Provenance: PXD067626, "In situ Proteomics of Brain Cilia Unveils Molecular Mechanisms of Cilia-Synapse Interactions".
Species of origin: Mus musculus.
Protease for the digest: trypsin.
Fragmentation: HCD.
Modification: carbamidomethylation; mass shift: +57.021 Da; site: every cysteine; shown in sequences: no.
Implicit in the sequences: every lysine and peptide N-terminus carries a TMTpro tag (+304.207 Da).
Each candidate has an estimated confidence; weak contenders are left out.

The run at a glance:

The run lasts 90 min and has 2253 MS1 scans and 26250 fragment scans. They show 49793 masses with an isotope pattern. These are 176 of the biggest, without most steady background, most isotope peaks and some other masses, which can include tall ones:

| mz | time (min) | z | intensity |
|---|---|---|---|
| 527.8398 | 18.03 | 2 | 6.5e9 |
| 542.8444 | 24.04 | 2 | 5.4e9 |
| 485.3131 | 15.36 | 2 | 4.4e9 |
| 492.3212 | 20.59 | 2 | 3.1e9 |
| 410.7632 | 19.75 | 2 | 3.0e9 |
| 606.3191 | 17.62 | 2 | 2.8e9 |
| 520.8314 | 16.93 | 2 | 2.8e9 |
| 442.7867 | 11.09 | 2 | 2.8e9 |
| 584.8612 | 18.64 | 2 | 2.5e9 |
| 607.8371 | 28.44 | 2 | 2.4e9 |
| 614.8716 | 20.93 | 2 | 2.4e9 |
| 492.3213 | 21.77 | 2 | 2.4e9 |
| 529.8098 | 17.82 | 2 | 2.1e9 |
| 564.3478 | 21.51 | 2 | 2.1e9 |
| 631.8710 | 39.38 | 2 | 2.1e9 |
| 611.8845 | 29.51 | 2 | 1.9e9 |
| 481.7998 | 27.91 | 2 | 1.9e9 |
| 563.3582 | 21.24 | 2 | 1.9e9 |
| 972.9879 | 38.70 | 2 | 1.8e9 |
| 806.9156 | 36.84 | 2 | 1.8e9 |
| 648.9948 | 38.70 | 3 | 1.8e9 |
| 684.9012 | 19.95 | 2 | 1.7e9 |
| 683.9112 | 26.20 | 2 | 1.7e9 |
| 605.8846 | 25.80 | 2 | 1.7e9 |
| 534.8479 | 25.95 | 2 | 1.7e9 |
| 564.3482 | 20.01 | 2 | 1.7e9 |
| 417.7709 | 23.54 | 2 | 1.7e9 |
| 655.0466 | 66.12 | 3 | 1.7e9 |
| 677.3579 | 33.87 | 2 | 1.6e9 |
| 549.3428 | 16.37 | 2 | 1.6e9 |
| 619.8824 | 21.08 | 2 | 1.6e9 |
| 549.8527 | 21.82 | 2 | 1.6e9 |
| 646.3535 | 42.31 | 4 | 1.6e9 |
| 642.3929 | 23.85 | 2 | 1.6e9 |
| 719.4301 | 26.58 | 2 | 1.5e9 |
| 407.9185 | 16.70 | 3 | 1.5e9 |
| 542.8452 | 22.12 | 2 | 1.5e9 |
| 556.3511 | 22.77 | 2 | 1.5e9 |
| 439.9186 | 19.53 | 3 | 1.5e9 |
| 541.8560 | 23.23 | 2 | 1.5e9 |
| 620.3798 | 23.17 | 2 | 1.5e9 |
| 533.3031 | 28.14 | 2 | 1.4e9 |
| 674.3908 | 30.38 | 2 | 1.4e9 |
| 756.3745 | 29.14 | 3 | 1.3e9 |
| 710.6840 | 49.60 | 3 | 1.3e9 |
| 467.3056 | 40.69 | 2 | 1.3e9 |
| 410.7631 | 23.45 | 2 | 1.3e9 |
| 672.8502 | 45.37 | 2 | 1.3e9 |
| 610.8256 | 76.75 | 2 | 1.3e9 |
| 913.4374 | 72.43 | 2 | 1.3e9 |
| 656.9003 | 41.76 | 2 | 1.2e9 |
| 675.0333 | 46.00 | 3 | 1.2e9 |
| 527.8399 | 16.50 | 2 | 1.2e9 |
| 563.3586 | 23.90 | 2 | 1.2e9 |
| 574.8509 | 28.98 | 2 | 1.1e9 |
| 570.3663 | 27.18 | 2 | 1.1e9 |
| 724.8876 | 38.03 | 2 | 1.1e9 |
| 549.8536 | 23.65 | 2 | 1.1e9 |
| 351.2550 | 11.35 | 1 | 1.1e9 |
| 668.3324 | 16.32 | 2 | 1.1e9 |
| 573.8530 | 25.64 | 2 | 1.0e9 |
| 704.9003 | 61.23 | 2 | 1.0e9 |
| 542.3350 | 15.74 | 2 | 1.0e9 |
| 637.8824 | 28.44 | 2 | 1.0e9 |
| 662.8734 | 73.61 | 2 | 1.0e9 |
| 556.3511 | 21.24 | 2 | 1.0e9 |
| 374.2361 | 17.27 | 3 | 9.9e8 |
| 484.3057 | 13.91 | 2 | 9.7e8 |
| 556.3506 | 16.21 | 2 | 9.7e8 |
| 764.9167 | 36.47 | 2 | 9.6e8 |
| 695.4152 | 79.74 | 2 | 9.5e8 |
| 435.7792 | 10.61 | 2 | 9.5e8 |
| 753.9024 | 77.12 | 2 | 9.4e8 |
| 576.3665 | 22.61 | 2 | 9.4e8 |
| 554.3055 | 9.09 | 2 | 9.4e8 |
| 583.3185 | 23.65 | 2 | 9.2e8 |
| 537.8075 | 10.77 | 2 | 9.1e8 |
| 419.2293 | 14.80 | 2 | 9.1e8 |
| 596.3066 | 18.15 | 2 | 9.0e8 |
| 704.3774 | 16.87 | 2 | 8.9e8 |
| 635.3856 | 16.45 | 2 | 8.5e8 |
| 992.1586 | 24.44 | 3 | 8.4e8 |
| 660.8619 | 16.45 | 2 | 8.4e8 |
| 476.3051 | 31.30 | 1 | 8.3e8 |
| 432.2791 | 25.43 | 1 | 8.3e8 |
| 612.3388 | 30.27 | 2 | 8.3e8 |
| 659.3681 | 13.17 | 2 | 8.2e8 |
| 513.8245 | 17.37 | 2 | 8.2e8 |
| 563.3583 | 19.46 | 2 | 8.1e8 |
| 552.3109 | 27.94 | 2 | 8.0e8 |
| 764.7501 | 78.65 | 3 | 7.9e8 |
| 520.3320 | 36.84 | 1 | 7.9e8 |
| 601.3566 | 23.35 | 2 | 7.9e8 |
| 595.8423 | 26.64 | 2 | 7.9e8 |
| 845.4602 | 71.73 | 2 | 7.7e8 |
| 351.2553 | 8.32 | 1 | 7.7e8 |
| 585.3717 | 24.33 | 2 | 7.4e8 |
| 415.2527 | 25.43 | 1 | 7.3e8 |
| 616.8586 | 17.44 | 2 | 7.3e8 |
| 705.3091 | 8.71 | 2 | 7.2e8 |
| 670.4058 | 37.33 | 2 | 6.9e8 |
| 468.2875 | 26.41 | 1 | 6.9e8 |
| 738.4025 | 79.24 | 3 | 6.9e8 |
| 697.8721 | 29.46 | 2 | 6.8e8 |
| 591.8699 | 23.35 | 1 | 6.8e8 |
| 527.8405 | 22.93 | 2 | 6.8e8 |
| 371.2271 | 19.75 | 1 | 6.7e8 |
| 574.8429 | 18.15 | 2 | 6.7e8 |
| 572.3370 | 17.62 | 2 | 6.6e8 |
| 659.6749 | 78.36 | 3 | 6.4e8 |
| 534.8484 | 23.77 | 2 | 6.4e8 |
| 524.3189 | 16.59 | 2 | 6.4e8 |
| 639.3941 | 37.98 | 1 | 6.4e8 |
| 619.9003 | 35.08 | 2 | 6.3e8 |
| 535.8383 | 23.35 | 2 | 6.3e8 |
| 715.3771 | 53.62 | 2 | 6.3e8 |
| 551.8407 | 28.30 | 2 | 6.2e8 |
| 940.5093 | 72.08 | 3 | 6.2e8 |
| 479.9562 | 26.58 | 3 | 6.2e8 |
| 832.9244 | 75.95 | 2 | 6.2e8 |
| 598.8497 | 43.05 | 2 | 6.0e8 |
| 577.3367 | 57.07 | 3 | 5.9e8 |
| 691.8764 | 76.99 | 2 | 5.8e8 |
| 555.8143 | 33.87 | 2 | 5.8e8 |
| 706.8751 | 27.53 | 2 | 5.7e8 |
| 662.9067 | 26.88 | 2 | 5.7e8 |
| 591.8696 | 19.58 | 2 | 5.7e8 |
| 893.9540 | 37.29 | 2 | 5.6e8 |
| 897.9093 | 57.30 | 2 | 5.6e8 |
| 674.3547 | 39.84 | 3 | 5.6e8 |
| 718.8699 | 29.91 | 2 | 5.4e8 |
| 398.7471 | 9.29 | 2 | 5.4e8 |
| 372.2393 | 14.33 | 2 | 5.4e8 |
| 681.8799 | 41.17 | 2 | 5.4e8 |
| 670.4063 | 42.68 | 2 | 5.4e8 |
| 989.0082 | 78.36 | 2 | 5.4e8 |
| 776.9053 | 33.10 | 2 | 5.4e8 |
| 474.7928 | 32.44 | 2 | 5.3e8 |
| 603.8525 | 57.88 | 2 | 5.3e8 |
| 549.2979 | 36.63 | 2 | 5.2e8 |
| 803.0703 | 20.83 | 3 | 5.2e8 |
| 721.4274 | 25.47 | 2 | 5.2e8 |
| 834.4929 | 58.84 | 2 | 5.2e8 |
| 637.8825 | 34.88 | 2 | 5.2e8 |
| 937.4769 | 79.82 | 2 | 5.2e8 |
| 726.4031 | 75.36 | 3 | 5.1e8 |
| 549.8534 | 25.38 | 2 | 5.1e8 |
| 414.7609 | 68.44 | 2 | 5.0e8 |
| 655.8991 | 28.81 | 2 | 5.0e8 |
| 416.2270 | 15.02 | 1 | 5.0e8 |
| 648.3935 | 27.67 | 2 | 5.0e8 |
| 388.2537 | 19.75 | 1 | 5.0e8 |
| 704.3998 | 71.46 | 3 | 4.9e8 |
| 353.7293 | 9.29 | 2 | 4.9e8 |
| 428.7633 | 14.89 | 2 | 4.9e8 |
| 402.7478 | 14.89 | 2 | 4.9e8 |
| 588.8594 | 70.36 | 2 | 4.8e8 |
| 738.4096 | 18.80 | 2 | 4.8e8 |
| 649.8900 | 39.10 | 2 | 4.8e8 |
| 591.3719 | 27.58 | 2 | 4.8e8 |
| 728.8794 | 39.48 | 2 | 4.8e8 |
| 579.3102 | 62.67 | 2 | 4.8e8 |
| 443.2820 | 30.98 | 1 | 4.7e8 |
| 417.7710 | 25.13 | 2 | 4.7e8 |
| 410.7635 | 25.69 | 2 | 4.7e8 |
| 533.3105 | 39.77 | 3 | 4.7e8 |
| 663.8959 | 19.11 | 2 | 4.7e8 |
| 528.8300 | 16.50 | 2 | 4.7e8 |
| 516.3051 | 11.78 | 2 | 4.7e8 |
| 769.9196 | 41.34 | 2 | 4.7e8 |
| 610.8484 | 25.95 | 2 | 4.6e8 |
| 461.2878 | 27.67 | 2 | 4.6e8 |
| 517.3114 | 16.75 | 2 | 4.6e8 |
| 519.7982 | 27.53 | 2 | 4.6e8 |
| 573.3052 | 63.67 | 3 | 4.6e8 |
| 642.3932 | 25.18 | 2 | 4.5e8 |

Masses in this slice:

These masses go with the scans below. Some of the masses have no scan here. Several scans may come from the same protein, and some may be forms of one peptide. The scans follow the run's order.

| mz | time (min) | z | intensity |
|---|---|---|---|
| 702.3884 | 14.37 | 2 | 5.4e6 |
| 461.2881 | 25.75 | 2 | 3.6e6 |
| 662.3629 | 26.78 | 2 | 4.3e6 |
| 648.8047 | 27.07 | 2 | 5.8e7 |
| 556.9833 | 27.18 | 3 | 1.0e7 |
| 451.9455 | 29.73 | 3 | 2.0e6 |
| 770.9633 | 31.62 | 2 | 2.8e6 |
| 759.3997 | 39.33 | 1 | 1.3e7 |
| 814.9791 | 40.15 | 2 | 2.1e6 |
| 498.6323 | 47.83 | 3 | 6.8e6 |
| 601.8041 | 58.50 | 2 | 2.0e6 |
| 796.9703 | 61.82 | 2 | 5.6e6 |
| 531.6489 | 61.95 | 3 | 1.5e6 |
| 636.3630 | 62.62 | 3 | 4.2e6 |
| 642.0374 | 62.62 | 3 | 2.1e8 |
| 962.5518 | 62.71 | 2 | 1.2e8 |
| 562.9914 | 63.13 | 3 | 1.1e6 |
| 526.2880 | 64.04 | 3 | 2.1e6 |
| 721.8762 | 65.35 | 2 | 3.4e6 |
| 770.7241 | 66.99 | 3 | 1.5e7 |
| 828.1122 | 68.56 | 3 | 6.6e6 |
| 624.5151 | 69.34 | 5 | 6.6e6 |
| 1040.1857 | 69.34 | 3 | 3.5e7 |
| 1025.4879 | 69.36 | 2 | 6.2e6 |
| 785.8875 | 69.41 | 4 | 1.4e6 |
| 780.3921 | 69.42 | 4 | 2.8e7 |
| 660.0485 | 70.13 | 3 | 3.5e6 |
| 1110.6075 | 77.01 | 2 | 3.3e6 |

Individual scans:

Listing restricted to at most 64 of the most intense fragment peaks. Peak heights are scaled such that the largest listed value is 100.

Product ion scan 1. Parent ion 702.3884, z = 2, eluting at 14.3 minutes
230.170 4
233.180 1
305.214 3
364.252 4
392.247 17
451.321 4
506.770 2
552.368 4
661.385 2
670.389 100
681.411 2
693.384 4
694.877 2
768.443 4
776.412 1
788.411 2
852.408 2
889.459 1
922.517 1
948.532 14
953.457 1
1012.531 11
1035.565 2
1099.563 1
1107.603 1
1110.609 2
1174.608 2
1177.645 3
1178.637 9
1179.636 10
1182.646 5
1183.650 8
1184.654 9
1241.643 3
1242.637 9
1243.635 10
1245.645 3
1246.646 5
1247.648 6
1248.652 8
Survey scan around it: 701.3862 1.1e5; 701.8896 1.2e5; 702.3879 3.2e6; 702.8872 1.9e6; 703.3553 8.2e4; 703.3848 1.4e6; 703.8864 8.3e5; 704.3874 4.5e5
Explained peaks: y1 +K (451.32); y2 +T (552.37); y3 +E (681.41); y4 +S (768.44); y6 +PM[+15.9949] (1012.53); y6++ (506.77); b1 +S (392.25); b5 (852.41); b6 +T (953.46); y6-CH4SO (948.53); b5-CH4SO (788.41); b6-CH4SO (889.46); a1 (364.25); precursor-CH4SO++ (670.39); precursor-H2O++ (693.38); cleaved tag (305.21)
Candidate: SPM[+15.9949]SETK - secure
From: Neuroplastin (Nptn, P97300)

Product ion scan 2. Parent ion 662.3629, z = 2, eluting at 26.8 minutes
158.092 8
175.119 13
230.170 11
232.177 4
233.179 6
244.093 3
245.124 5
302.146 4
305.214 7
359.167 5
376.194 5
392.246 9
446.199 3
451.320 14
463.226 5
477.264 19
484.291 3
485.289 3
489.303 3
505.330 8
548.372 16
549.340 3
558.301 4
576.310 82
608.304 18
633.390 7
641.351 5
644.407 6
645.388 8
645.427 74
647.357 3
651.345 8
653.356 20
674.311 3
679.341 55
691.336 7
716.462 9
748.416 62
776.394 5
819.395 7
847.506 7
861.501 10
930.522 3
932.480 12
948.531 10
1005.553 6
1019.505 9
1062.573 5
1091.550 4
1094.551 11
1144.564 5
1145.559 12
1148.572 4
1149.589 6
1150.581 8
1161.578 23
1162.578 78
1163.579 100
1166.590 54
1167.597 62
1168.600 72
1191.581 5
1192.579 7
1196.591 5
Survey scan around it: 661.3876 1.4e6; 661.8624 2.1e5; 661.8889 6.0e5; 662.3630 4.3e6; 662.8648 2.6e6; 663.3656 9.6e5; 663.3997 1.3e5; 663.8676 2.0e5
Explained peaks: y1 +R (175.12); y4 +GGS (376.19); y5 +S (463.23); y6 +L (576.31); y7 +D (691.34); y8 +Q (819.40); y9 +I (932.48); b1 +S (392.25); b2 +I (505.33); b3 +Q (633.39); b4 +D (748.42); b5 +L (861.50); b6 +S (948.53); b7 +G (1005.55); b8 +G (1062.57); y1-NH3 (158.09); y2-NH3 (245.12); y3-NH3 (302.15); y4-NH3 (359.17); y5-NH3 (446.20); y6-H2O (558.30); y7-NH3 (674.31); b6-H2O (930.52); precursor-H2O++ (653.36); cleaved tag (305.21)
Candidate: SIQDLSGGSR - secure
From: Serine/threonine-protein kinase A-Raf (Araf, P04627)

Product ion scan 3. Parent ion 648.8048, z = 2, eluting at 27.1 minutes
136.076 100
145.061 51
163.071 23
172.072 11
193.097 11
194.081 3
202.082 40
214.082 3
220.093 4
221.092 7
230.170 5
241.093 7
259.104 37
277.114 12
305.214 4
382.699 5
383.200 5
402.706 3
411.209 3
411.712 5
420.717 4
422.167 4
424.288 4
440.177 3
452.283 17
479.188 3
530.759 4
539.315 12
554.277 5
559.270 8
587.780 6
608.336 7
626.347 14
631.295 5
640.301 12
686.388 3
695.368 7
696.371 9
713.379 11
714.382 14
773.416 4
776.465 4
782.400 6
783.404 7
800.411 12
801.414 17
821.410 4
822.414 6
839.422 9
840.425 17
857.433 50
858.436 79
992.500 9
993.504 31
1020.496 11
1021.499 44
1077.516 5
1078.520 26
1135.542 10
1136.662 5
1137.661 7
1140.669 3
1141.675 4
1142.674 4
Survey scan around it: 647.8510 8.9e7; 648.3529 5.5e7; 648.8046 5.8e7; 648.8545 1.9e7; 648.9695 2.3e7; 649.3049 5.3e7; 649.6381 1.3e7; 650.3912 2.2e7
Explained peaks: y2 +GS (163.07); y3 +G (220.09); y4 +G (277.11); y5 +Y (440.18); b1 +F (452.28); b2 +S (539.32); b3 +S (626.35); b4 +S (713.38); b5 +S (800.41); b6 +G (857.43); b7 +Y (1020.50); b8 +G (1077.52); y2-H2O (145.06); y3-H2O (202.08); y4-H2O (259.10); y5-H2O (422.17); y6-H2O (479.19); b3-H2O (608.34); b4-H2O (695.37); b5-H2O (782.40); b6-H2O (839.42); a1 (424.29); a7 (992.50); internal GGG (172.07); internal GY-CO (193.10); internal GY (221.09); Y immonium (136.08); cleaved tag (305.21)
Candidate: FSSSSGYGGGS - secure
From: Keratin, type I cytoskeletal 9 (KRT9, P35527, Homo sapiens) (or a close relative), a common contaminant

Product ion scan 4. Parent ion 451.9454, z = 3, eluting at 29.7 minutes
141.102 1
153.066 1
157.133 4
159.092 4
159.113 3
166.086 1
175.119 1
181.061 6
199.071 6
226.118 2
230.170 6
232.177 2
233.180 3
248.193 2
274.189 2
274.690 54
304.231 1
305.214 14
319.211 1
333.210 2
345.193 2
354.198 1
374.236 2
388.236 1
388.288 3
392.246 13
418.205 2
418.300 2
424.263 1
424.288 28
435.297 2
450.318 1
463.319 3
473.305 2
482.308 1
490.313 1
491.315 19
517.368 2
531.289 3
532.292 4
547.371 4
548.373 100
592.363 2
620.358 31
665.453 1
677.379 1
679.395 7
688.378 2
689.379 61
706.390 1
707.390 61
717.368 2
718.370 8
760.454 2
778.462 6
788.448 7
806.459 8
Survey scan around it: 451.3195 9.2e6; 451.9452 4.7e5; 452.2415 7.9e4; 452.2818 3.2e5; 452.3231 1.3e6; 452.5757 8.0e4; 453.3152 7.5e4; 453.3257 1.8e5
Explained peaks: y2 +PK (548.37); y2++ (274.69); b1 +S (392.25); b2 +V (491.32); b3 +E (620.36); b4 +S (707.39); b5 +V (806.46); b2-H2O (473.31); b4-H2O (689.38); b5-H2O (788.45); a2 (463.32); a3 (592.36); a4 (679.40); a5 (778.46); cleaved tag (305.21)
Candidate: SVESVPK - probable
From: Alcohol dehydrogenase class-3 (Adh5, P28474)

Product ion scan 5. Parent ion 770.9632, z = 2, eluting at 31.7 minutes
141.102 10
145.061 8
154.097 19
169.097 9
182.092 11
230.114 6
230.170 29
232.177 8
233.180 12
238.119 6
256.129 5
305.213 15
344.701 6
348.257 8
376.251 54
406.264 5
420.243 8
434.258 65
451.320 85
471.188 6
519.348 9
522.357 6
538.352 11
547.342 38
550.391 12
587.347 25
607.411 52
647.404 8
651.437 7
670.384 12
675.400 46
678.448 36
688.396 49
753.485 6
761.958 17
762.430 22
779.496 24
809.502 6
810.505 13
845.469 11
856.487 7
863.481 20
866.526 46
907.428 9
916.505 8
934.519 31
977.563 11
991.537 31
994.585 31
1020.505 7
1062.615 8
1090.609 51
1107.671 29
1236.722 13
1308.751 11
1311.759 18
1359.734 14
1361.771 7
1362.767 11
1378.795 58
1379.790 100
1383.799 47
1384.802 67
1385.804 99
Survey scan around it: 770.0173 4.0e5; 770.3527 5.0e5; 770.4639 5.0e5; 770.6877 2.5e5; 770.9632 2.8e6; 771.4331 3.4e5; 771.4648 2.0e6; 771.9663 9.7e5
Explained peaks: y1 +K (451.32); y2 +S (538.35); y3 +L (651.44); y4 +Q (779.50); y5 +S (866.53); y6 +Q (994.59); y7 +L (1107.67); b1 +E (434.26); b2 +L (547.34); b3 +Q (675.40); b4 +S (762.43); b7 +QLS (1090.61); y6-NH3 (977.56); a1 (406.26); a2 (519.35); a3 (647.40); a7 (1062.62); precursor-H2O++ (761.96); cleaved tag (305.21)
Candidate: ELQSQLSK - secure
From: Keratin, type I cytoskeletal 9 (KRT9, P35527, Homo sapiens) (or a close relative), a common contaminant

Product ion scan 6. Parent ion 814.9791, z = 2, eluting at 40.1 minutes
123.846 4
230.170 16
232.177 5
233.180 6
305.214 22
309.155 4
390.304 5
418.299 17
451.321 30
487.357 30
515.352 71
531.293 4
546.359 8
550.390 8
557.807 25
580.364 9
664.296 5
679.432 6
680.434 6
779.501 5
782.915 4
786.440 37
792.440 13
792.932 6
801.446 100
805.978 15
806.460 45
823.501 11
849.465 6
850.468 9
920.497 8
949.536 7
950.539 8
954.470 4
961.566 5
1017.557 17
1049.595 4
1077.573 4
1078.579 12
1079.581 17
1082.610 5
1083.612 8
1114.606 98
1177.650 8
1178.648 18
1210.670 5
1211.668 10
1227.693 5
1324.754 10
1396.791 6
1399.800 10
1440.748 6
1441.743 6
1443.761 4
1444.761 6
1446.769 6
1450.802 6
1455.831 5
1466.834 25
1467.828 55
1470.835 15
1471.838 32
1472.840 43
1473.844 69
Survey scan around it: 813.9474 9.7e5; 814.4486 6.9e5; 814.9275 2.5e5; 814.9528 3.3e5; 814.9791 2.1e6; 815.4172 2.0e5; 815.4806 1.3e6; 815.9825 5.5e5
Explained peaks: y1 +K (451.32); y2 +E (580.36); y4 +PE (806.46); y5 +N (920.50); y6 +P (1017.56); y7 +P (1114.61); y7++ (557.81); y8 +L (1227.69); b2 +PL (515.35); b5 +PPN (823.50); b7 +PE (1049.60); b8 +E (1178.65); y8-NH3 (1210.67); a2 (487.36); precursor-H2O++ (805.98); internal PPN (309.16); internal PPNPEE (664.30); cleaved tag (305.21)
Candidate: PLPPNPEEK - secure
From: Serine/threonine-protein kinase PAK 1 (Pak1, O88643)

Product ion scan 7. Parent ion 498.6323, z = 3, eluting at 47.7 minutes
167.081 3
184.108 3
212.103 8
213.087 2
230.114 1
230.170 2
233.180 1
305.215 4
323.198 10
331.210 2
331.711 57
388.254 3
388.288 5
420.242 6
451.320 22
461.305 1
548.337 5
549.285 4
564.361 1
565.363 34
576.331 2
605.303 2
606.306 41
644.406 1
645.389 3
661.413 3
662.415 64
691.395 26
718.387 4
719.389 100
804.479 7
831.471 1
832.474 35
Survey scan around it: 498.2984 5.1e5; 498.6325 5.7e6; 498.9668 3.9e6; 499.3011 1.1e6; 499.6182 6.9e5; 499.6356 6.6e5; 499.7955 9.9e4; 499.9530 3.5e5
Explained peaks: y1 +K (451.32); y2 +N (565.36); y3 +P (662.42); y3++ (331.71); y4++ +L (388.25); b1 +D (420.24); b2 +E (549.29); b3 +G (606.31); b4 +L (719.39); b5 +L (832.47); y2-NH3 (548.34); y3-H2O (644.41); y3-NH3 (645.39); y3-NH3++ (323.20); a4 (691.40); a5 (804.48); internal PN-CO (184.11); internal PN (212.10); cleaved tag (305.22)
Candidate: DEGLLPNK - secure
From: Leucine carboxyl methyltransferase 1 (Lcmt1, A2RTH5)

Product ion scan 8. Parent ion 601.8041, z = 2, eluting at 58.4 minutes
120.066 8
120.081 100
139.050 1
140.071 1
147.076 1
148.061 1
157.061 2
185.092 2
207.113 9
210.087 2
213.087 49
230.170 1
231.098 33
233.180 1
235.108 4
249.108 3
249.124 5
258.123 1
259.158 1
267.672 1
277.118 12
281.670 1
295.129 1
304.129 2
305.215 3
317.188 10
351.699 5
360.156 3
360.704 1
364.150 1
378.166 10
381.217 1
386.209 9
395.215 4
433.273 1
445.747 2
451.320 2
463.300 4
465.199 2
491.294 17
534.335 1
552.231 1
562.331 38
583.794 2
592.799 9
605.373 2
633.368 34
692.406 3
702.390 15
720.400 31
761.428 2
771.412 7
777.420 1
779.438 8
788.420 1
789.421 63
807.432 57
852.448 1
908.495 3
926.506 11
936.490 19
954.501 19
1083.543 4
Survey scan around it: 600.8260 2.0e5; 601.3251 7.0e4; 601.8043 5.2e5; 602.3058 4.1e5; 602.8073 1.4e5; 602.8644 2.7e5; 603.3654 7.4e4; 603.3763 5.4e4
Explained peaks: y1 +T (120.07); y2 +E (249.11); b1 +W (491.29); b2 +A (562.33); b3 +A (633.37); b4 +S (720.40); b5 +S (807.43); b6 +F (954.50); b7 +E (1083.54); y2-H2O (231.10); y3-H2O (378.17); y4-H2O (465.20); y5-H2O (552.23); b4-H2O (702.39); b5-H2O (789.42); b6-H2O (936.49); a1 (463.30); a2 (534.34); a3 (605.37); a4 (692.41); a5 (779.44); a6 (926.51); precursor-H2O++ (592.80); internal SF-CO (207.11); internal SF (235.11); internal FE-CO (249.12); internal FE (277.12); internal SFE (364.15); F immonium (120.08); cleaved tag (305.22)
Candidate: WAASSFET - secure
From: Leucine carboxyl methyltransferase 1 (Lcmt1, A2RTH5)

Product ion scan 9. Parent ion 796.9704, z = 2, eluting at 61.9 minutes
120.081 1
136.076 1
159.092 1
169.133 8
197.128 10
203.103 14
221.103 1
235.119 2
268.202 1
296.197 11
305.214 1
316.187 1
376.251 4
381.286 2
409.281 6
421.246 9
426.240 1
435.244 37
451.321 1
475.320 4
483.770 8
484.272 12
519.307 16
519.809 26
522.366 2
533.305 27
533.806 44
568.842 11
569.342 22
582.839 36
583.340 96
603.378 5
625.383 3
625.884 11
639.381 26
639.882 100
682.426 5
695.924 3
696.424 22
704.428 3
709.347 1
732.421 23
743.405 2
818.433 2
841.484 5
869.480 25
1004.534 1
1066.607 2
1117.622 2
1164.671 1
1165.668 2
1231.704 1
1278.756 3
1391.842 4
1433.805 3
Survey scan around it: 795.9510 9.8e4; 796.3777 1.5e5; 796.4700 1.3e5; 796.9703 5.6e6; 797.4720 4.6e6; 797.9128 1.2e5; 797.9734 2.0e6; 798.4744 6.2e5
Explained peaks: y2 +PS (203.10); y3 +L (316.19); b1 +A (376.25); b2 +V (475.32); b3 +Q (603.38); b4 +E (732.42); b5 +H (869.48); b6++ +P (483.77); b7++ +V (533.31); b8 +V (1164.67); b8++ (582.84); b9++ +L (639.38); b10++ +L (695.92); a4 (704.43); a5 (841.48); internal PVV (296.20); internal PVVL (409.28); internal PVVLL (522.37); cleaved tag (305.21); b8 iso1 (1165.67)
Candidate: AVQEHPVVLLPS - secure
From: Dihydroxyacetone phosphate acyltransferase (Gnpat, P98192)

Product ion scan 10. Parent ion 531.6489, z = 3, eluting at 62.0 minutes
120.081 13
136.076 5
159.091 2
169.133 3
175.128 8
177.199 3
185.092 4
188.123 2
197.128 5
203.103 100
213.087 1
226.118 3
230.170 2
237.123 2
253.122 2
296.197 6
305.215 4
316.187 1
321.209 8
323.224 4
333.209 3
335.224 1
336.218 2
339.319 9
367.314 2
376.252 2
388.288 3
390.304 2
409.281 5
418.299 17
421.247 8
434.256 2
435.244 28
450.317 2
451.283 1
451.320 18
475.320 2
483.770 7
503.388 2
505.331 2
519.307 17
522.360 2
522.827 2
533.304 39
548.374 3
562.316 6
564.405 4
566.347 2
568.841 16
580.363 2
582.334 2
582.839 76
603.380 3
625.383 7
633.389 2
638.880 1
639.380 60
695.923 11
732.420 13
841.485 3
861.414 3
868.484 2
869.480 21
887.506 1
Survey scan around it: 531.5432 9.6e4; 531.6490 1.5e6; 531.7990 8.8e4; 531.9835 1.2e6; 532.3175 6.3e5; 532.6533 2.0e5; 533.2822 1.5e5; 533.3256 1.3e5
The same neutral mass as scan 9, at another charge and at about the same time. Recurring here: that scan's b5, b6++, b7++, b8++, b9++, b10++, y2 and y3.
Explained peaks: y2 +PS (203.10); y3 +L (316.19); b1 +A (376.25); b2 +V (475.32); b3 +Q (603.38); b4 +E (732.42); b5 +H (869.48); b5++ (435.24); b6++ +P (483.77); b7++ +V (533.30); b8++ +V (582.84); b9++ +L (639.38); b10++ +L (695.92); y2-H2O (185.09); a5 (841.49); internal PV-CO (169.13); internal PV (197.13); internal PVV (296.20); internal PVVL (409.28); cleaved tag (305.22)
Candidate: AVQEHPVVLLPS - secure
From: Dihydroxyacetone phosphate acyltransferase (Gnpat, P98192)

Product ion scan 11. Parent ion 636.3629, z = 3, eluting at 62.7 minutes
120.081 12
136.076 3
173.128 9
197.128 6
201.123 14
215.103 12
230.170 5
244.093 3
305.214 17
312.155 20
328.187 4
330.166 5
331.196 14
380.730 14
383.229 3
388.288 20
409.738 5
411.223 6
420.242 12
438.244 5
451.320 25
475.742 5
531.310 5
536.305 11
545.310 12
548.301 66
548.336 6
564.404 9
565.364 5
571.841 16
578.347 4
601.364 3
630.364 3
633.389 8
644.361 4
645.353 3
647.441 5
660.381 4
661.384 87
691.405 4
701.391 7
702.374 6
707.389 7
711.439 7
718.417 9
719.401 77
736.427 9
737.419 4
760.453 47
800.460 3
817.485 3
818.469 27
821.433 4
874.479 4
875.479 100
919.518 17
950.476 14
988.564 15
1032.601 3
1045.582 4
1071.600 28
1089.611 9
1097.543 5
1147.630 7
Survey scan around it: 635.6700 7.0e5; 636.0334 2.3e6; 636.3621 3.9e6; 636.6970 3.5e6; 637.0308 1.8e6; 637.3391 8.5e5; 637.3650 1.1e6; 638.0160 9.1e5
Explained peaks: no assignments
Candidate: not identified

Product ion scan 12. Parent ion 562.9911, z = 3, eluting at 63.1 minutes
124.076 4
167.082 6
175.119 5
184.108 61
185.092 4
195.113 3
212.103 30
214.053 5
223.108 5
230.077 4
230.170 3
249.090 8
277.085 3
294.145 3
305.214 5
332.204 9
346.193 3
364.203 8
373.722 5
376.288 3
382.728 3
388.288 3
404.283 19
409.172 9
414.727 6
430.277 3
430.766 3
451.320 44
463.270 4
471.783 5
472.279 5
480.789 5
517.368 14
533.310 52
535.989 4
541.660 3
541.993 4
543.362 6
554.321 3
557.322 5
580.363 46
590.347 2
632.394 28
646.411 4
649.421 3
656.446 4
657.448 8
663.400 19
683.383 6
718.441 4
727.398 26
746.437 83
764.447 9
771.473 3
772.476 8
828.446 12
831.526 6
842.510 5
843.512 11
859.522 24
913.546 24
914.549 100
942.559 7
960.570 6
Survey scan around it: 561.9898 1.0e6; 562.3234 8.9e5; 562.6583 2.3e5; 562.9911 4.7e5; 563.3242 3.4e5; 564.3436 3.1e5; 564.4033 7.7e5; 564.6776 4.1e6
Explained peaks: y1 +K (451.32); y2 +E (580.36); y3 +M[+15.9949] (727.40); y3++ (364.20); y4 +T (828.45); y4++ (414.73); b1 +V (404.28); b2 +L (517.37); b3 +D (632.39); b4 +N (746.44); b5 +L (859.52); b6 +T (960.57); y3-CH4SO (663.40); y3-CH4SO++ (332.20); y4-CH4SO (764.45); y4-CH4SO++ (382.73); b6-H2O (942.56); a1 (376.29); a4 (718.44); a5 (831.53); precursor-CH4SO+++ (541.66); internal DN (230.08); internal TM[+15.9949] (249.09); internal M[+15.9949]E (277.09); cleaved tag (305.21); precursor-CH4SO+++ iso1 (541.99)
Candidate: VLDNLTM[+15.9949]EK - secure
From: Keratin, type I cytoskeletal 9 (KRT9, P35527, Homo sapiens) (or a close relative), a common contaminant

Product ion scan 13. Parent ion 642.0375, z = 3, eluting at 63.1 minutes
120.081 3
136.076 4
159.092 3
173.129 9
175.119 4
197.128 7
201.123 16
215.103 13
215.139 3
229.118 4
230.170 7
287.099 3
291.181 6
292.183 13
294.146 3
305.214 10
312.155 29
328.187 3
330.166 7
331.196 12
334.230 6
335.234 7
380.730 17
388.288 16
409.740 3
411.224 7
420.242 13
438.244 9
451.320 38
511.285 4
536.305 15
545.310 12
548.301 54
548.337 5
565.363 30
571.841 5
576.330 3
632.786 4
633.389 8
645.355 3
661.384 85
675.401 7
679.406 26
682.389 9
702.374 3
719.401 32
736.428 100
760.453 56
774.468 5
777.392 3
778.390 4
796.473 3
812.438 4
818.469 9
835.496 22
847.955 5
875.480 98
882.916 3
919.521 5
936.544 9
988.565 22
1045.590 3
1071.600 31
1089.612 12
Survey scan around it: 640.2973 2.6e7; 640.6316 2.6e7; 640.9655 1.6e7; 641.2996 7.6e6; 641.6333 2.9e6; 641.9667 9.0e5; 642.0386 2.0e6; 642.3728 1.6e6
Explained peaks: y1 +K (451.32); y2 +N (565.36); y3 +N (679.41); y4 +G (736.43); y5 +V (835.50); y6 +T (936.54); b1 +D (420.24); b2 +Q (548.30); b3 +I (661.38); b4 +V (760.45); b5 +D (875.48); b6 +L (988.57); b7 +T (1089.61); y2-NH3 (548.34); y4-NH3 (719.40); y5-NH3 (818.47); y5-NH3++ (409.74); y6-NH3 (919.52); b7-H2O (1071.60); a3 (633.39); internal TV-CO (173.13); internal LT-H2O (197.13); internal TV (201.12); internal VD (215.10); internal LT (215.14); internal DL (229.12); internal DLT-H2O (312.16); internal IVD (328.19); internal DLT (330.17); cleaved tag (305.21)
Candidate: DQIVDLTVGNNK - secure
From: Keratin, type I cytoskeletal 9 (KRT9, P35527, Homo sapiens) (or a close relative), a common contaminant

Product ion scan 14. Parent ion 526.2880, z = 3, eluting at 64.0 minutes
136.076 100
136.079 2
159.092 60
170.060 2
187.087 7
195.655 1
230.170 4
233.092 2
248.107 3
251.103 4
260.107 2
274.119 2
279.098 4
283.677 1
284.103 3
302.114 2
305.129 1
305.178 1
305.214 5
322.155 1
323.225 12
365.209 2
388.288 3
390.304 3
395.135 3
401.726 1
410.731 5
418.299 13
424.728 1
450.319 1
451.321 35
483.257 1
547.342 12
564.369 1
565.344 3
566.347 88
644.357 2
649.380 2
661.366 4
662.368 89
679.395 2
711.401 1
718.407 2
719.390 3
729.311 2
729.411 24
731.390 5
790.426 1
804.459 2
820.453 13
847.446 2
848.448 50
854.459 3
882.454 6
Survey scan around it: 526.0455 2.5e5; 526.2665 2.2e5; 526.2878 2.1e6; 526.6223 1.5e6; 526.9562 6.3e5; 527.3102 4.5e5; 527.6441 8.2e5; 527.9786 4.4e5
Explained peaks: y1 +K (451.32); y2 +D (566.35); y2++ (283.68); y3 +Y (729.41); y3++ (365.21); b1 +I (418.30); b2 +Q[+0.9840] (547.34); b3 +D (662.37); b4 +W (848.45); y3-H2O (711.40); b3-H2O (644.36); a1 (390.30); a4 (820.45); internal YD-CO (251.10); internal DW-CO (274.12); internal YD (279.10); internal DW (302.11); Y immonium (136.08); W immonium (159.09); cleaved tag (305.21)
Candidate: IQ[+0.9840]DWYDK - secure
From: Keratin, type I cytoskeletal 9 (KRT9, P35527, Homo sapiens) (or a close relative), a common contaminant

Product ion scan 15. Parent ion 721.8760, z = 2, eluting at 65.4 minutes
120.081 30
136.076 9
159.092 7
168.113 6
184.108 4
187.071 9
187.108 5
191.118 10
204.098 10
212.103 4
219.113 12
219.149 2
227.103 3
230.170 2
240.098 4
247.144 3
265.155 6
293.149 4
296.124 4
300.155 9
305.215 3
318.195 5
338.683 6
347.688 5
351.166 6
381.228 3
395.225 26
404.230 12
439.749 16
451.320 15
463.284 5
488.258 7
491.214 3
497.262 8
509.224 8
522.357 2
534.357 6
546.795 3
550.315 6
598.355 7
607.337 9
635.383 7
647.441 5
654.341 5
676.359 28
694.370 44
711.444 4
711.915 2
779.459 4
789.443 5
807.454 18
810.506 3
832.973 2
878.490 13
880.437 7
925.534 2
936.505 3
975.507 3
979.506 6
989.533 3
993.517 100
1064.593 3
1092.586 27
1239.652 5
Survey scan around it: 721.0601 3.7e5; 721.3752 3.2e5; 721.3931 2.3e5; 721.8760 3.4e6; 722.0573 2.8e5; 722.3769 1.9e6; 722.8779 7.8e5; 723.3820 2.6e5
Explained peaks: y2 +AN (204.10); y3 +F (351.17); b2 +GT (463.28); b3 +S (550.32); b4 +G (607.34); b5 +S (694.37); b6 +L (807.45); b7 +A (878.49); b8 +D (993.52); b9 +V (1092.59); b10 +F (1239.65); y2-NH3 (187.07); b5-H2O (676.36); b6-H2O (789.44); b8-H2O (975.51); a6 (779.46); a9 (1064.59); internal FA-CO (191.12); internal FA (219.11); internal VF-CO (219.15); internal VF (247.14); internal LAD (300.16); F immonium (120.08); cleaved tag (305.22)
Candidate: GTSGSLADVFAN - secure
From: Disco-interacting protein 2 homolog B (Dip2b, Q3UH60)

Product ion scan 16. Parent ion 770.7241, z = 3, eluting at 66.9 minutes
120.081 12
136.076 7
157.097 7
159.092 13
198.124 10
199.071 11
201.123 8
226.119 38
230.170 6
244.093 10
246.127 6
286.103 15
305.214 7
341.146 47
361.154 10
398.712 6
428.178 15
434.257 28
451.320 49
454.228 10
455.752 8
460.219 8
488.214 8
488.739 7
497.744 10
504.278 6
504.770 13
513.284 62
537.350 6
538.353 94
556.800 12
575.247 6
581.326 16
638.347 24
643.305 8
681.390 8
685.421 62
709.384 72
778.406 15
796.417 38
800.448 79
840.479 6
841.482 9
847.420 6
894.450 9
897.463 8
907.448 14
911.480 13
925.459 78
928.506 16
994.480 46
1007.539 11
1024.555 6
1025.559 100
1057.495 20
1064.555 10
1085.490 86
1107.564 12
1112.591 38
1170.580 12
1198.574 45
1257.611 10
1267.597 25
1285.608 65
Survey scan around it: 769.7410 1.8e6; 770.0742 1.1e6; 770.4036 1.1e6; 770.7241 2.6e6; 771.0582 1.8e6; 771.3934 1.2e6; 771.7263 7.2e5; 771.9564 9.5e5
Explained peaks: y1 +K (451.32); y2 +S (538.35); y3 +F (685.42); y4 +D (800.45); y5 +Q (928.51); y6 +P (1025.56); y6++ (513.28); y7 +S (1112.59); y7++ (556.80); b1 +E (434.26); b2 +F (581.33); b3 +G (638.35); b4 +A (709.38); b5 +S (796.42); b6 +E (925.46); b7 +C (1085.49); b8 +I (1198.57); b9 +S (1285.61); y5-NH3 (911.48); y5-H2O++ (455.75); y6-H2O++ (504.28); y6-NH3++ (504.77); b5-H2O (778.41); b6-H2O (907.45); b9-H2O (1267.60); a4 (681.39); a6 (897.46); a7 (1057.50); a8 (1170.58); a9 (1257.61); internal PQ-CO (198.12); internal IS (201.12); internal PQ (226.12); internal QD (244.09); internal PQD (341.15); internal CIS (361.15); internal SPQD (428.18); internal PQDF (488.21); internal PQDFS (575.25); F immonium (120.08); cleaved tag (305.21)
Candidate: EFGASECISPQDFSK - secure
From: Alcohol dehydrogenase class-3 (Adh5, P28474)

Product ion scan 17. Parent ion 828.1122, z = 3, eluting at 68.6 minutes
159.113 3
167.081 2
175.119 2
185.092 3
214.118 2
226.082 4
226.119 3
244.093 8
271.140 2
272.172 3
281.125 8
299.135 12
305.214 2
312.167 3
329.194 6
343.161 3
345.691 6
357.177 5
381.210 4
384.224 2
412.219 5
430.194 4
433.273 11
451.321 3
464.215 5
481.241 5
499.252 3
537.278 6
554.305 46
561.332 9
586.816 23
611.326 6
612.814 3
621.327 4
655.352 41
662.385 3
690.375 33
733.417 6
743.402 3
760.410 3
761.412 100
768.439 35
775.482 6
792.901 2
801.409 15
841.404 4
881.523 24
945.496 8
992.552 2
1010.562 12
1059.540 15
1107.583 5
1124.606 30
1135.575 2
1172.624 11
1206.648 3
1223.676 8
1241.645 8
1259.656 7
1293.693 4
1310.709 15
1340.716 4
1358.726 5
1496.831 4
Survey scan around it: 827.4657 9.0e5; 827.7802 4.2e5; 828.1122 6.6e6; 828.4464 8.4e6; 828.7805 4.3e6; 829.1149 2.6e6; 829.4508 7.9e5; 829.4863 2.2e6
Explained peaks: y1 +R (175.12); y2 +P (272.17); y3 +G (329.19); y5 +PQ (554.31); y6 +T (655.35); y7 +L (768.44); y8 +L (881.52); y9 +E (1010.56); y10 +N (1124.61); y11 +V (1223.68); y12 +S (1310.71); b1 +Q (433.27); b2 +Q (561.33); b3 +E (690.38); b4 +A (761.41); b6 +PS (945.50); b7 +N (1059.54); b8 +L (1172.62); b9 +S (1259.66); b10 +V (1358.73); y3-NH3 (312.17); y5-NH3 (537.28); y9-H2O (992.55); y10-NH3 (1107.58); y11-NH3 (1206.65); y14-H2O++ (760.41); b4-H2O (743.40); b9-H2O (1241.65); b10-H2O (1340.72); a3 (662.39); a4 (733.42); internal PS-H2O (167.08); internal PS (185.09); internal VN (214.12); internal NE-H2O (226.08); internal PQ (226.12); internal NE (244.09); internal PSN-H2O (281.13); internal PSN (299.14); internal VNE (343.16); internal NEL (357.18); internal PSNL (412.22); internal SVNE (430.19); internal PSNLS (499.25); cleaved tag (305.21)
Candidate: QQEAPSNLSVNELLTPQGPR - secure
From: a variant or close relative of Serine/threonine-protein kinase A-Raf (Araf, P04627)

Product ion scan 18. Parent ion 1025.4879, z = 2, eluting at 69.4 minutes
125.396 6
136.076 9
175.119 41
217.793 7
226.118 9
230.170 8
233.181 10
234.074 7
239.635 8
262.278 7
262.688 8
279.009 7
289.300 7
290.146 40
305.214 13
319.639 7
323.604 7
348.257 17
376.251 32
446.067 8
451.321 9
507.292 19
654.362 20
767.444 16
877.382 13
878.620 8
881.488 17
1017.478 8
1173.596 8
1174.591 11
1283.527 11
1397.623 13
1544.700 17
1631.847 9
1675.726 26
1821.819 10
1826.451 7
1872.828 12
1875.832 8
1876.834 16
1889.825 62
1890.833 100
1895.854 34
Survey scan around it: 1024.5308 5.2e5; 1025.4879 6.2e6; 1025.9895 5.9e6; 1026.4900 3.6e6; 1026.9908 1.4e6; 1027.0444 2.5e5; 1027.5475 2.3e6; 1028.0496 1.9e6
Explained peaks: y1 +R (175.12); y2 +D (290.15); y7 (877.38); y10 +NYE (1283.53); b1 +A (376.25); b2 +M (507.29); b3 +F (654.36); b4 +I (767.44); b5 +N (881.49); b7 +YE (1173.60); a1 (348.26); Y immonium (136.08); cleaved tag (305.21)
Candidate: AMFINYEQVNMDDR - secure
From: Leucine carboxyl methyltransferase 1 (Lcmt1, A2RTH5)

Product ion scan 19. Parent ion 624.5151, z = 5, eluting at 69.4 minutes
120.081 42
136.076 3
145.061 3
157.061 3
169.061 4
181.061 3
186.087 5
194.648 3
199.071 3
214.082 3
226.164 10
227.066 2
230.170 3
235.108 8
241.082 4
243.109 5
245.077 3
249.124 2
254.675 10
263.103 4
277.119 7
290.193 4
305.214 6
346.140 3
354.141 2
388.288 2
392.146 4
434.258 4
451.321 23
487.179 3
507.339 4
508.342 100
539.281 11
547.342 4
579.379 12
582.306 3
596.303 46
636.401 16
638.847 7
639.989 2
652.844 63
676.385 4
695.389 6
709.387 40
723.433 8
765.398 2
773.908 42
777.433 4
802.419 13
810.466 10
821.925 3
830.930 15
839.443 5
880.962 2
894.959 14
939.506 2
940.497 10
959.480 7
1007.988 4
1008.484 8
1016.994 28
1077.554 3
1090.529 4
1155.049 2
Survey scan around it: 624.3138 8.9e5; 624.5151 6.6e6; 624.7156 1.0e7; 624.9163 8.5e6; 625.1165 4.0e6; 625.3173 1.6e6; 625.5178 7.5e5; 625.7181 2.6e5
Explained peaks: y1 +K (451.32); y1++ (226.16); y2 +G (508.34); y2++ (254.68); y3 +A (579.38); y3++ (290.19); y4 +G (636.40); y5 +S (723.43); y6 +S (810.47); y7 +E (939.51); b1 +E (434.26); b2 +I (547.34); b3 +E (676.39); b4 +T (777.43); b5 +Y (940.50); b6 +H (1077.55); b6++ (539.28); b7++ +N (596.30); b8++ +L (652.84); b9++ +L (709.39); b10++ +E (773.91); b11++ +G (802.42); b12++ +G (830.93); b13++ +Q (894.96); b14++ +E (959.48); b15++ +D (1016.99); b16++ +F (1090.53); b17++ +E (1155.05); b10-NH3++ (765.40); b12-H2O++ (821.93); b15-H2O++ (1007.99); b15-NH3++ (1008.48); internal SG (145.06); internal GQ (186.09); internal ED-H2O (227.07); internal DF-CO (235.11); internal GGQ (243.11); internal ED (245.08); internal FE-CO (249.12); internal DF (263.10); internal FE (277.12); internal EDF (392.15); F immonium (120.08); Y immonium (136.08); cleaved tag (305.21)
Candidate: EIETYHNLLEGGQEDFESSGAGK - secure
From: Keratin, type I cytoskeletal 9 (KRT9, P35527, Homo sapiens) (or a close relative), a common contaminant

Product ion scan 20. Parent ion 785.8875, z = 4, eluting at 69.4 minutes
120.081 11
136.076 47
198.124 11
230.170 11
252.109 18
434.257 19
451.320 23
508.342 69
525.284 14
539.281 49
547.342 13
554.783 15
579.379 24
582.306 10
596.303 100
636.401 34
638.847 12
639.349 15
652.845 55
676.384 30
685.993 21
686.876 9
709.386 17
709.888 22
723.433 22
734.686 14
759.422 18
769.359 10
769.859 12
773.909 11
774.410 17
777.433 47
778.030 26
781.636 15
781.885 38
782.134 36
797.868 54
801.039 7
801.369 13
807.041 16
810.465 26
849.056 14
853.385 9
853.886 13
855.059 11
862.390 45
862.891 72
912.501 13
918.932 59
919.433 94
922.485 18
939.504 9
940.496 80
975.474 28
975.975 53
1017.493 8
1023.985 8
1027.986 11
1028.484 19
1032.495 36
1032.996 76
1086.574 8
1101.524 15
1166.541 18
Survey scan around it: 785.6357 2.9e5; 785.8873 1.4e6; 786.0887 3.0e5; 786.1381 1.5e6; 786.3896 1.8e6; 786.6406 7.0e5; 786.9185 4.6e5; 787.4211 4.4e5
Against scan 19, the neutral mass is about 21.98 Da heavier. Recurring here: scan 19's b10++, y1, y2, y3, y4, y5, y6 and y7. Moved by the same mass, divided by the ion's charge: that scan's b15++ to 1027.99, b16++ to 1101.52.
Explained peaks: y1 +K (451.32); y2 +G (508.34); y3 +A (579.38); y4 +G (636.40); y5 +S (723.43); y6 +S (810.47); y7 +E (939.50); y8 +F (1086.57); y12++ (769.36); y13++ +G (797.87); y14++ +E (862.39); y15++ +L (918.93); y16++ +L (975.47); y17++ +N (1032.50); b1 +E (434.26); b2 +I (547.34); b3 +E (676.38); b4 +T (777.43); b5 +Y (940.50); b6++ +H (539.28); b7++ +N (596.30); b8++ +L (652.85); b9++ +L (709.39); b10++ +E (773.91); b15++ (1027.99); b16++ +F (1101.52); y14-H2O++ (853.39); y17-NH3++ (1023.99); b4-H2O (759.42); b5-H2O (922.49); a5 (912.50); precursor-NH3++++ (781.64); internal HN (252.11); F immonium (120.08); Y immonium (136.08); b9++ iso1 (709.89); y12++ iso1 (769.86); b10++ iso1 (774.41); precursor-NH3++++ iso1 (781.89); precursor-NH3++++ iso2 (782.13); y14-H2O++ iso1 (853.89); y14++ iso1 (862.89); y15++ iso1 (919.43); y16++ iso1 (975.98); b15++ iso1 (1028.48); y17++ iso1 (1033.00)
Candidate: EIETYHNLLEGGQEDFESSGAGK with a sodium ion in place of a proton (+21.982 Da); the site is not settled - probable
From: Keratin, type I cytoskeletal 9 (KRT9, P35527, Homo sapiens) (or a close relative), a common contaminant

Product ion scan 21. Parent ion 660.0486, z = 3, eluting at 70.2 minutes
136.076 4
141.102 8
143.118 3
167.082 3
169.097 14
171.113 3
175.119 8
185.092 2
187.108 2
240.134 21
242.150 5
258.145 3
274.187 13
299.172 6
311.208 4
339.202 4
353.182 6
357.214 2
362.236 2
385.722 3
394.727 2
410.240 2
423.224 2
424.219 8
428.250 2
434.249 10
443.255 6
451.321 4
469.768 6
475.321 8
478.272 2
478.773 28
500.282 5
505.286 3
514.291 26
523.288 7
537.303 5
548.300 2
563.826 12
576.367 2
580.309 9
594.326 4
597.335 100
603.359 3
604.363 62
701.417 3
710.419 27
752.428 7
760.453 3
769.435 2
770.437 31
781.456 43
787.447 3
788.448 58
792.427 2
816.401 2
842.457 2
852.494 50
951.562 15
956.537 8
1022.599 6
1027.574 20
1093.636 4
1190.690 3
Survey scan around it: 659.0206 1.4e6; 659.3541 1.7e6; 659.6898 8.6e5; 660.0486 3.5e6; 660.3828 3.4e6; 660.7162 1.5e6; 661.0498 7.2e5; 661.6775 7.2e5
Explained peaks: y1 +R (175.12); y2 +V (274.19); y4 +PE (500.28); y5 +P (597.34); y5++ (299.17); y6 +L (710.42); y7 +A (781.46); y8 +A (852.49); y9 +V (951.56); y10 +A (1022.60); y11 +A (1093.64); y12 +P (1190.69); b1 +G (362.24); b2 +L (475.32); b3 +E (604.36); b4 +P (701.42); b5 +S (788.45); b7 +PA (956.54); b8 +A (1027.57); y5-NH3 (580.31); b5-H2O (770.44); a3 (576.37); a5 (760.45); internal PA-CO (141.10); internal AV-CO (143.12); internal PS-H2O (167.08); internal PA (169.10); internal AV (171.11); internal PS (185.09); internal PAA (240.13); internal AAV (242.15); internal PAAV (339.20); internal PSPA (353.18); internal PAAVA (410.24); internal PPEV (423.22); internal PSPAA (424.22); internal PSPAAV (523.29)
Candidate: GLEPSPAAVAALPPEVR - secure
From: Disco-interacting protein 2 homolog B (Dip2b, Q3UH60)

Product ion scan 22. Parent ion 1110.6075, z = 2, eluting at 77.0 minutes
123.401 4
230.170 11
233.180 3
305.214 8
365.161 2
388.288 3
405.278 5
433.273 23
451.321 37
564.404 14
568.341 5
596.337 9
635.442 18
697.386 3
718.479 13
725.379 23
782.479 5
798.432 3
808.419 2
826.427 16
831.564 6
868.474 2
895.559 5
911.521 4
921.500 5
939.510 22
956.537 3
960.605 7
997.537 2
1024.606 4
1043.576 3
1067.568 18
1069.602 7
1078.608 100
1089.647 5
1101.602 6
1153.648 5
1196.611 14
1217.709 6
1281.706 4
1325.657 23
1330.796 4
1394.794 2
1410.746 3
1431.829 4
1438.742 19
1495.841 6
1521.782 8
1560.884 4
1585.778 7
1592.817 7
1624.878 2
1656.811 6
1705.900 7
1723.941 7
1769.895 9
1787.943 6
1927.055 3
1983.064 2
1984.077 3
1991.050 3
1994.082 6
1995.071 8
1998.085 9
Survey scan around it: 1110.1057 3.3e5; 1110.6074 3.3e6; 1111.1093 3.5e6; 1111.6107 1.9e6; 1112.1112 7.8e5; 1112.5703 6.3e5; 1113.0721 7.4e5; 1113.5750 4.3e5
Explained peaks: y1 +K (451.32); y2 +L (564.40); y3 +A (635.44); y4 +M[+15.9949] (782.48); y5 +L (895.56); y6 +E (1024.61); y7 +E (1153.65); y8 +Q (1281.71); y9 +L (1394.79); y10 +T (1495.84); y11 +E (1624.88); y12 +Y (1787.94); b1 +Q (433.27); b2 +Y (596.34); b3 +E (725.38); b4 +T (826.43); b5 +L (939.51); b6 +Q (1067.57); b7 +E (1196.61); b8 +E (1325.66); b9 +L (1438.74); b10 +M[+15.9949] (1585.78); b11 +A (1656.81); b12 +L (1769.90); y4-CH4SO (718.48); y5-CH4SO (831.56); y6-CH4SO (960.61); y7-CH4SO (1089.65); y8-CH4SO (1217.71); y9-CH4SO (1330.80); y11-CH4SO (1560.88); y12-CH4SO (1723.94); b4-H2O (808.42); b5-H2O (921.50); b10-CH4SO (1521.78); b11-CH4SO (1592.82); b12-CH4SO (1705.90); a1 (405.28); a2 (568.34); a3 (697.39); a4 (798.43); a5 (911.52); a9 (1410.75); precursor-CH4SO++ (1078.61); precursor-H2O++ (1101.60); cleaved tag (305.21)
Candidate: QYETLQEELM[+15.9949]ALK - secure
From: Keratin, type I cytoskeletal 9 (KRT9, P35527, Homo sapiens) (or a close relative), a common contaminant

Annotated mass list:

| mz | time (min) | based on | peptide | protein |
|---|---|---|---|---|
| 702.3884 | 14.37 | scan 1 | SPM[+15.9949]SETK | Nptn |
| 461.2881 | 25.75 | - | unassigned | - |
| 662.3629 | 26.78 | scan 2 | SIQDLSGGSR | Araf |
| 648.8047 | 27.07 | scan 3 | FSSSSGYGGGS | KRT9 of Homo sapiens (or a close relative), a contaminant |
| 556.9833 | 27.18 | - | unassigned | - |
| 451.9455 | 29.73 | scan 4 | SVESVPK | Adh5 |
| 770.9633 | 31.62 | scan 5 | ELQSQLSK | KRT9 of Homo sapiens (or a close relative), a contaminant |
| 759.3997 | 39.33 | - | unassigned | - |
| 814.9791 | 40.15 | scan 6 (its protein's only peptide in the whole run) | PLPPNPEEK | Pak1 (rests on one peptide) |
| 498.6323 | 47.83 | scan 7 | DEGLLPNK | Lcmt1 |
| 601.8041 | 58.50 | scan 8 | WAASSFET | Lcmt1 |
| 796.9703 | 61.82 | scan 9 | AVQEHPVVLLPS | Gnpat |
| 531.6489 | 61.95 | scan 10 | AVQEHPVVLLPS | Gnpat |
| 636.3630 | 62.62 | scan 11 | unassigned | - |
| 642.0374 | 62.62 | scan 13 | DQIVDLTVGNNK | KRT9 of Homo sapiens (or a close relative), a contaminant |
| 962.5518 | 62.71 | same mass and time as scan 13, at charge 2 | DQIVDLTVGNNK | KRT9 of Homo sapiens (or a close relative), a contaminant |
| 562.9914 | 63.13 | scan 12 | VLDNLTM[+15.9949]EK | KRT9 of Homo sapiens (or a close relative), a contaminant |
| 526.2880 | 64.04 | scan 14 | IQ[+0.9840]DWYDK | KRT9 of Homo sapiens (or a close relative), a contaminant |
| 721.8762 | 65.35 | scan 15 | GTSGSLADVFAN | Dip2b |
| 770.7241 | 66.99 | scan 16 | EFGASECISPQDFSK | Adh5 |
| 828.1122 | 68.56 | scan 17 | QQEAPSNLSVNELLTPQGPR | a variant or close relative of Araf |
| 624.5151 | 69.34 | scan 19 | EIETYHNLLEGGQEDFESSGAGK | KRT9 of Homo sapiens (or a close relative), a contaminant |
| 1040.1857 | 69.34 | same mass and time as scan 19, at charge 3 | EIETYHNLLEGGQEDFESSGAGK | KRT9 of Homo sapiens (or a close relative), a contaminant |
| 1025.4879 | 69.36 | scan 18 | AMFINYEQVNMDDR | Lcmt1 |
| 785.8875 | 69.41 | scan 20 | EIETYHNLLEGGQEDFESSGAGK, carrying a sodium ion in place of a proton (+21.982 Da) at an undetermined site | KRT9 of Homo sapiens (or a close relative), a contaminant |
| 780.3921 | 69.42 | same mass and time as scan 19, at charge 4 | EIETYHNLLEGGQEDFESSGAGK | KRT9 of Homo sapiens (or a close relative), a contaminant |
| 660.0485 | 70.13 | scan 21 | GLEPSPAAVAALPPEVR | Dip2b |
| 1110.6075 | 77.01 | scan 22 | QYETLQEELM[+15.9949]ALK | KRT9 of Homo sapiens (or a close relative), a contaminant |

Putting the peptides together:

- Scans 2 and 17: 2 peptides of Serine/threonine-protein kinase A-Raf (Araf, P04627) or of its close relatives.
- Scans 3, 5, 12, 13, 14, 19, 20 and 22: 7 peptides of Keratin, type I cytoskeletal 9 (KRT9, P35527, Homo sapiens), a common contaminant. These scans cover residues 47-57, 185-191, 213-224, 263-271, 277-289, 383-390 and 450-472 of its 623 residues.
- Scans 4 and 16: 2 peptides of Alcohol dehydrogenase class-3 (Adh5, P28474). These scans cover residues 234-248 and 324-330 of its 374 residues.
- Scans 7, 8 and 18: 3 peptides of Leucine carboxyl methyltransferase 1 (Lcmt1, A2RTH5). These scans cover residues 108-115 and 213-234 of its 332 residues.
- Scans 15 and 21: 2 peptides of Disco-interacting protein 2 homolog B (Dip2b, Q3UH60). These scans cover residues 5-21 and 198-209 of its 1574 residues.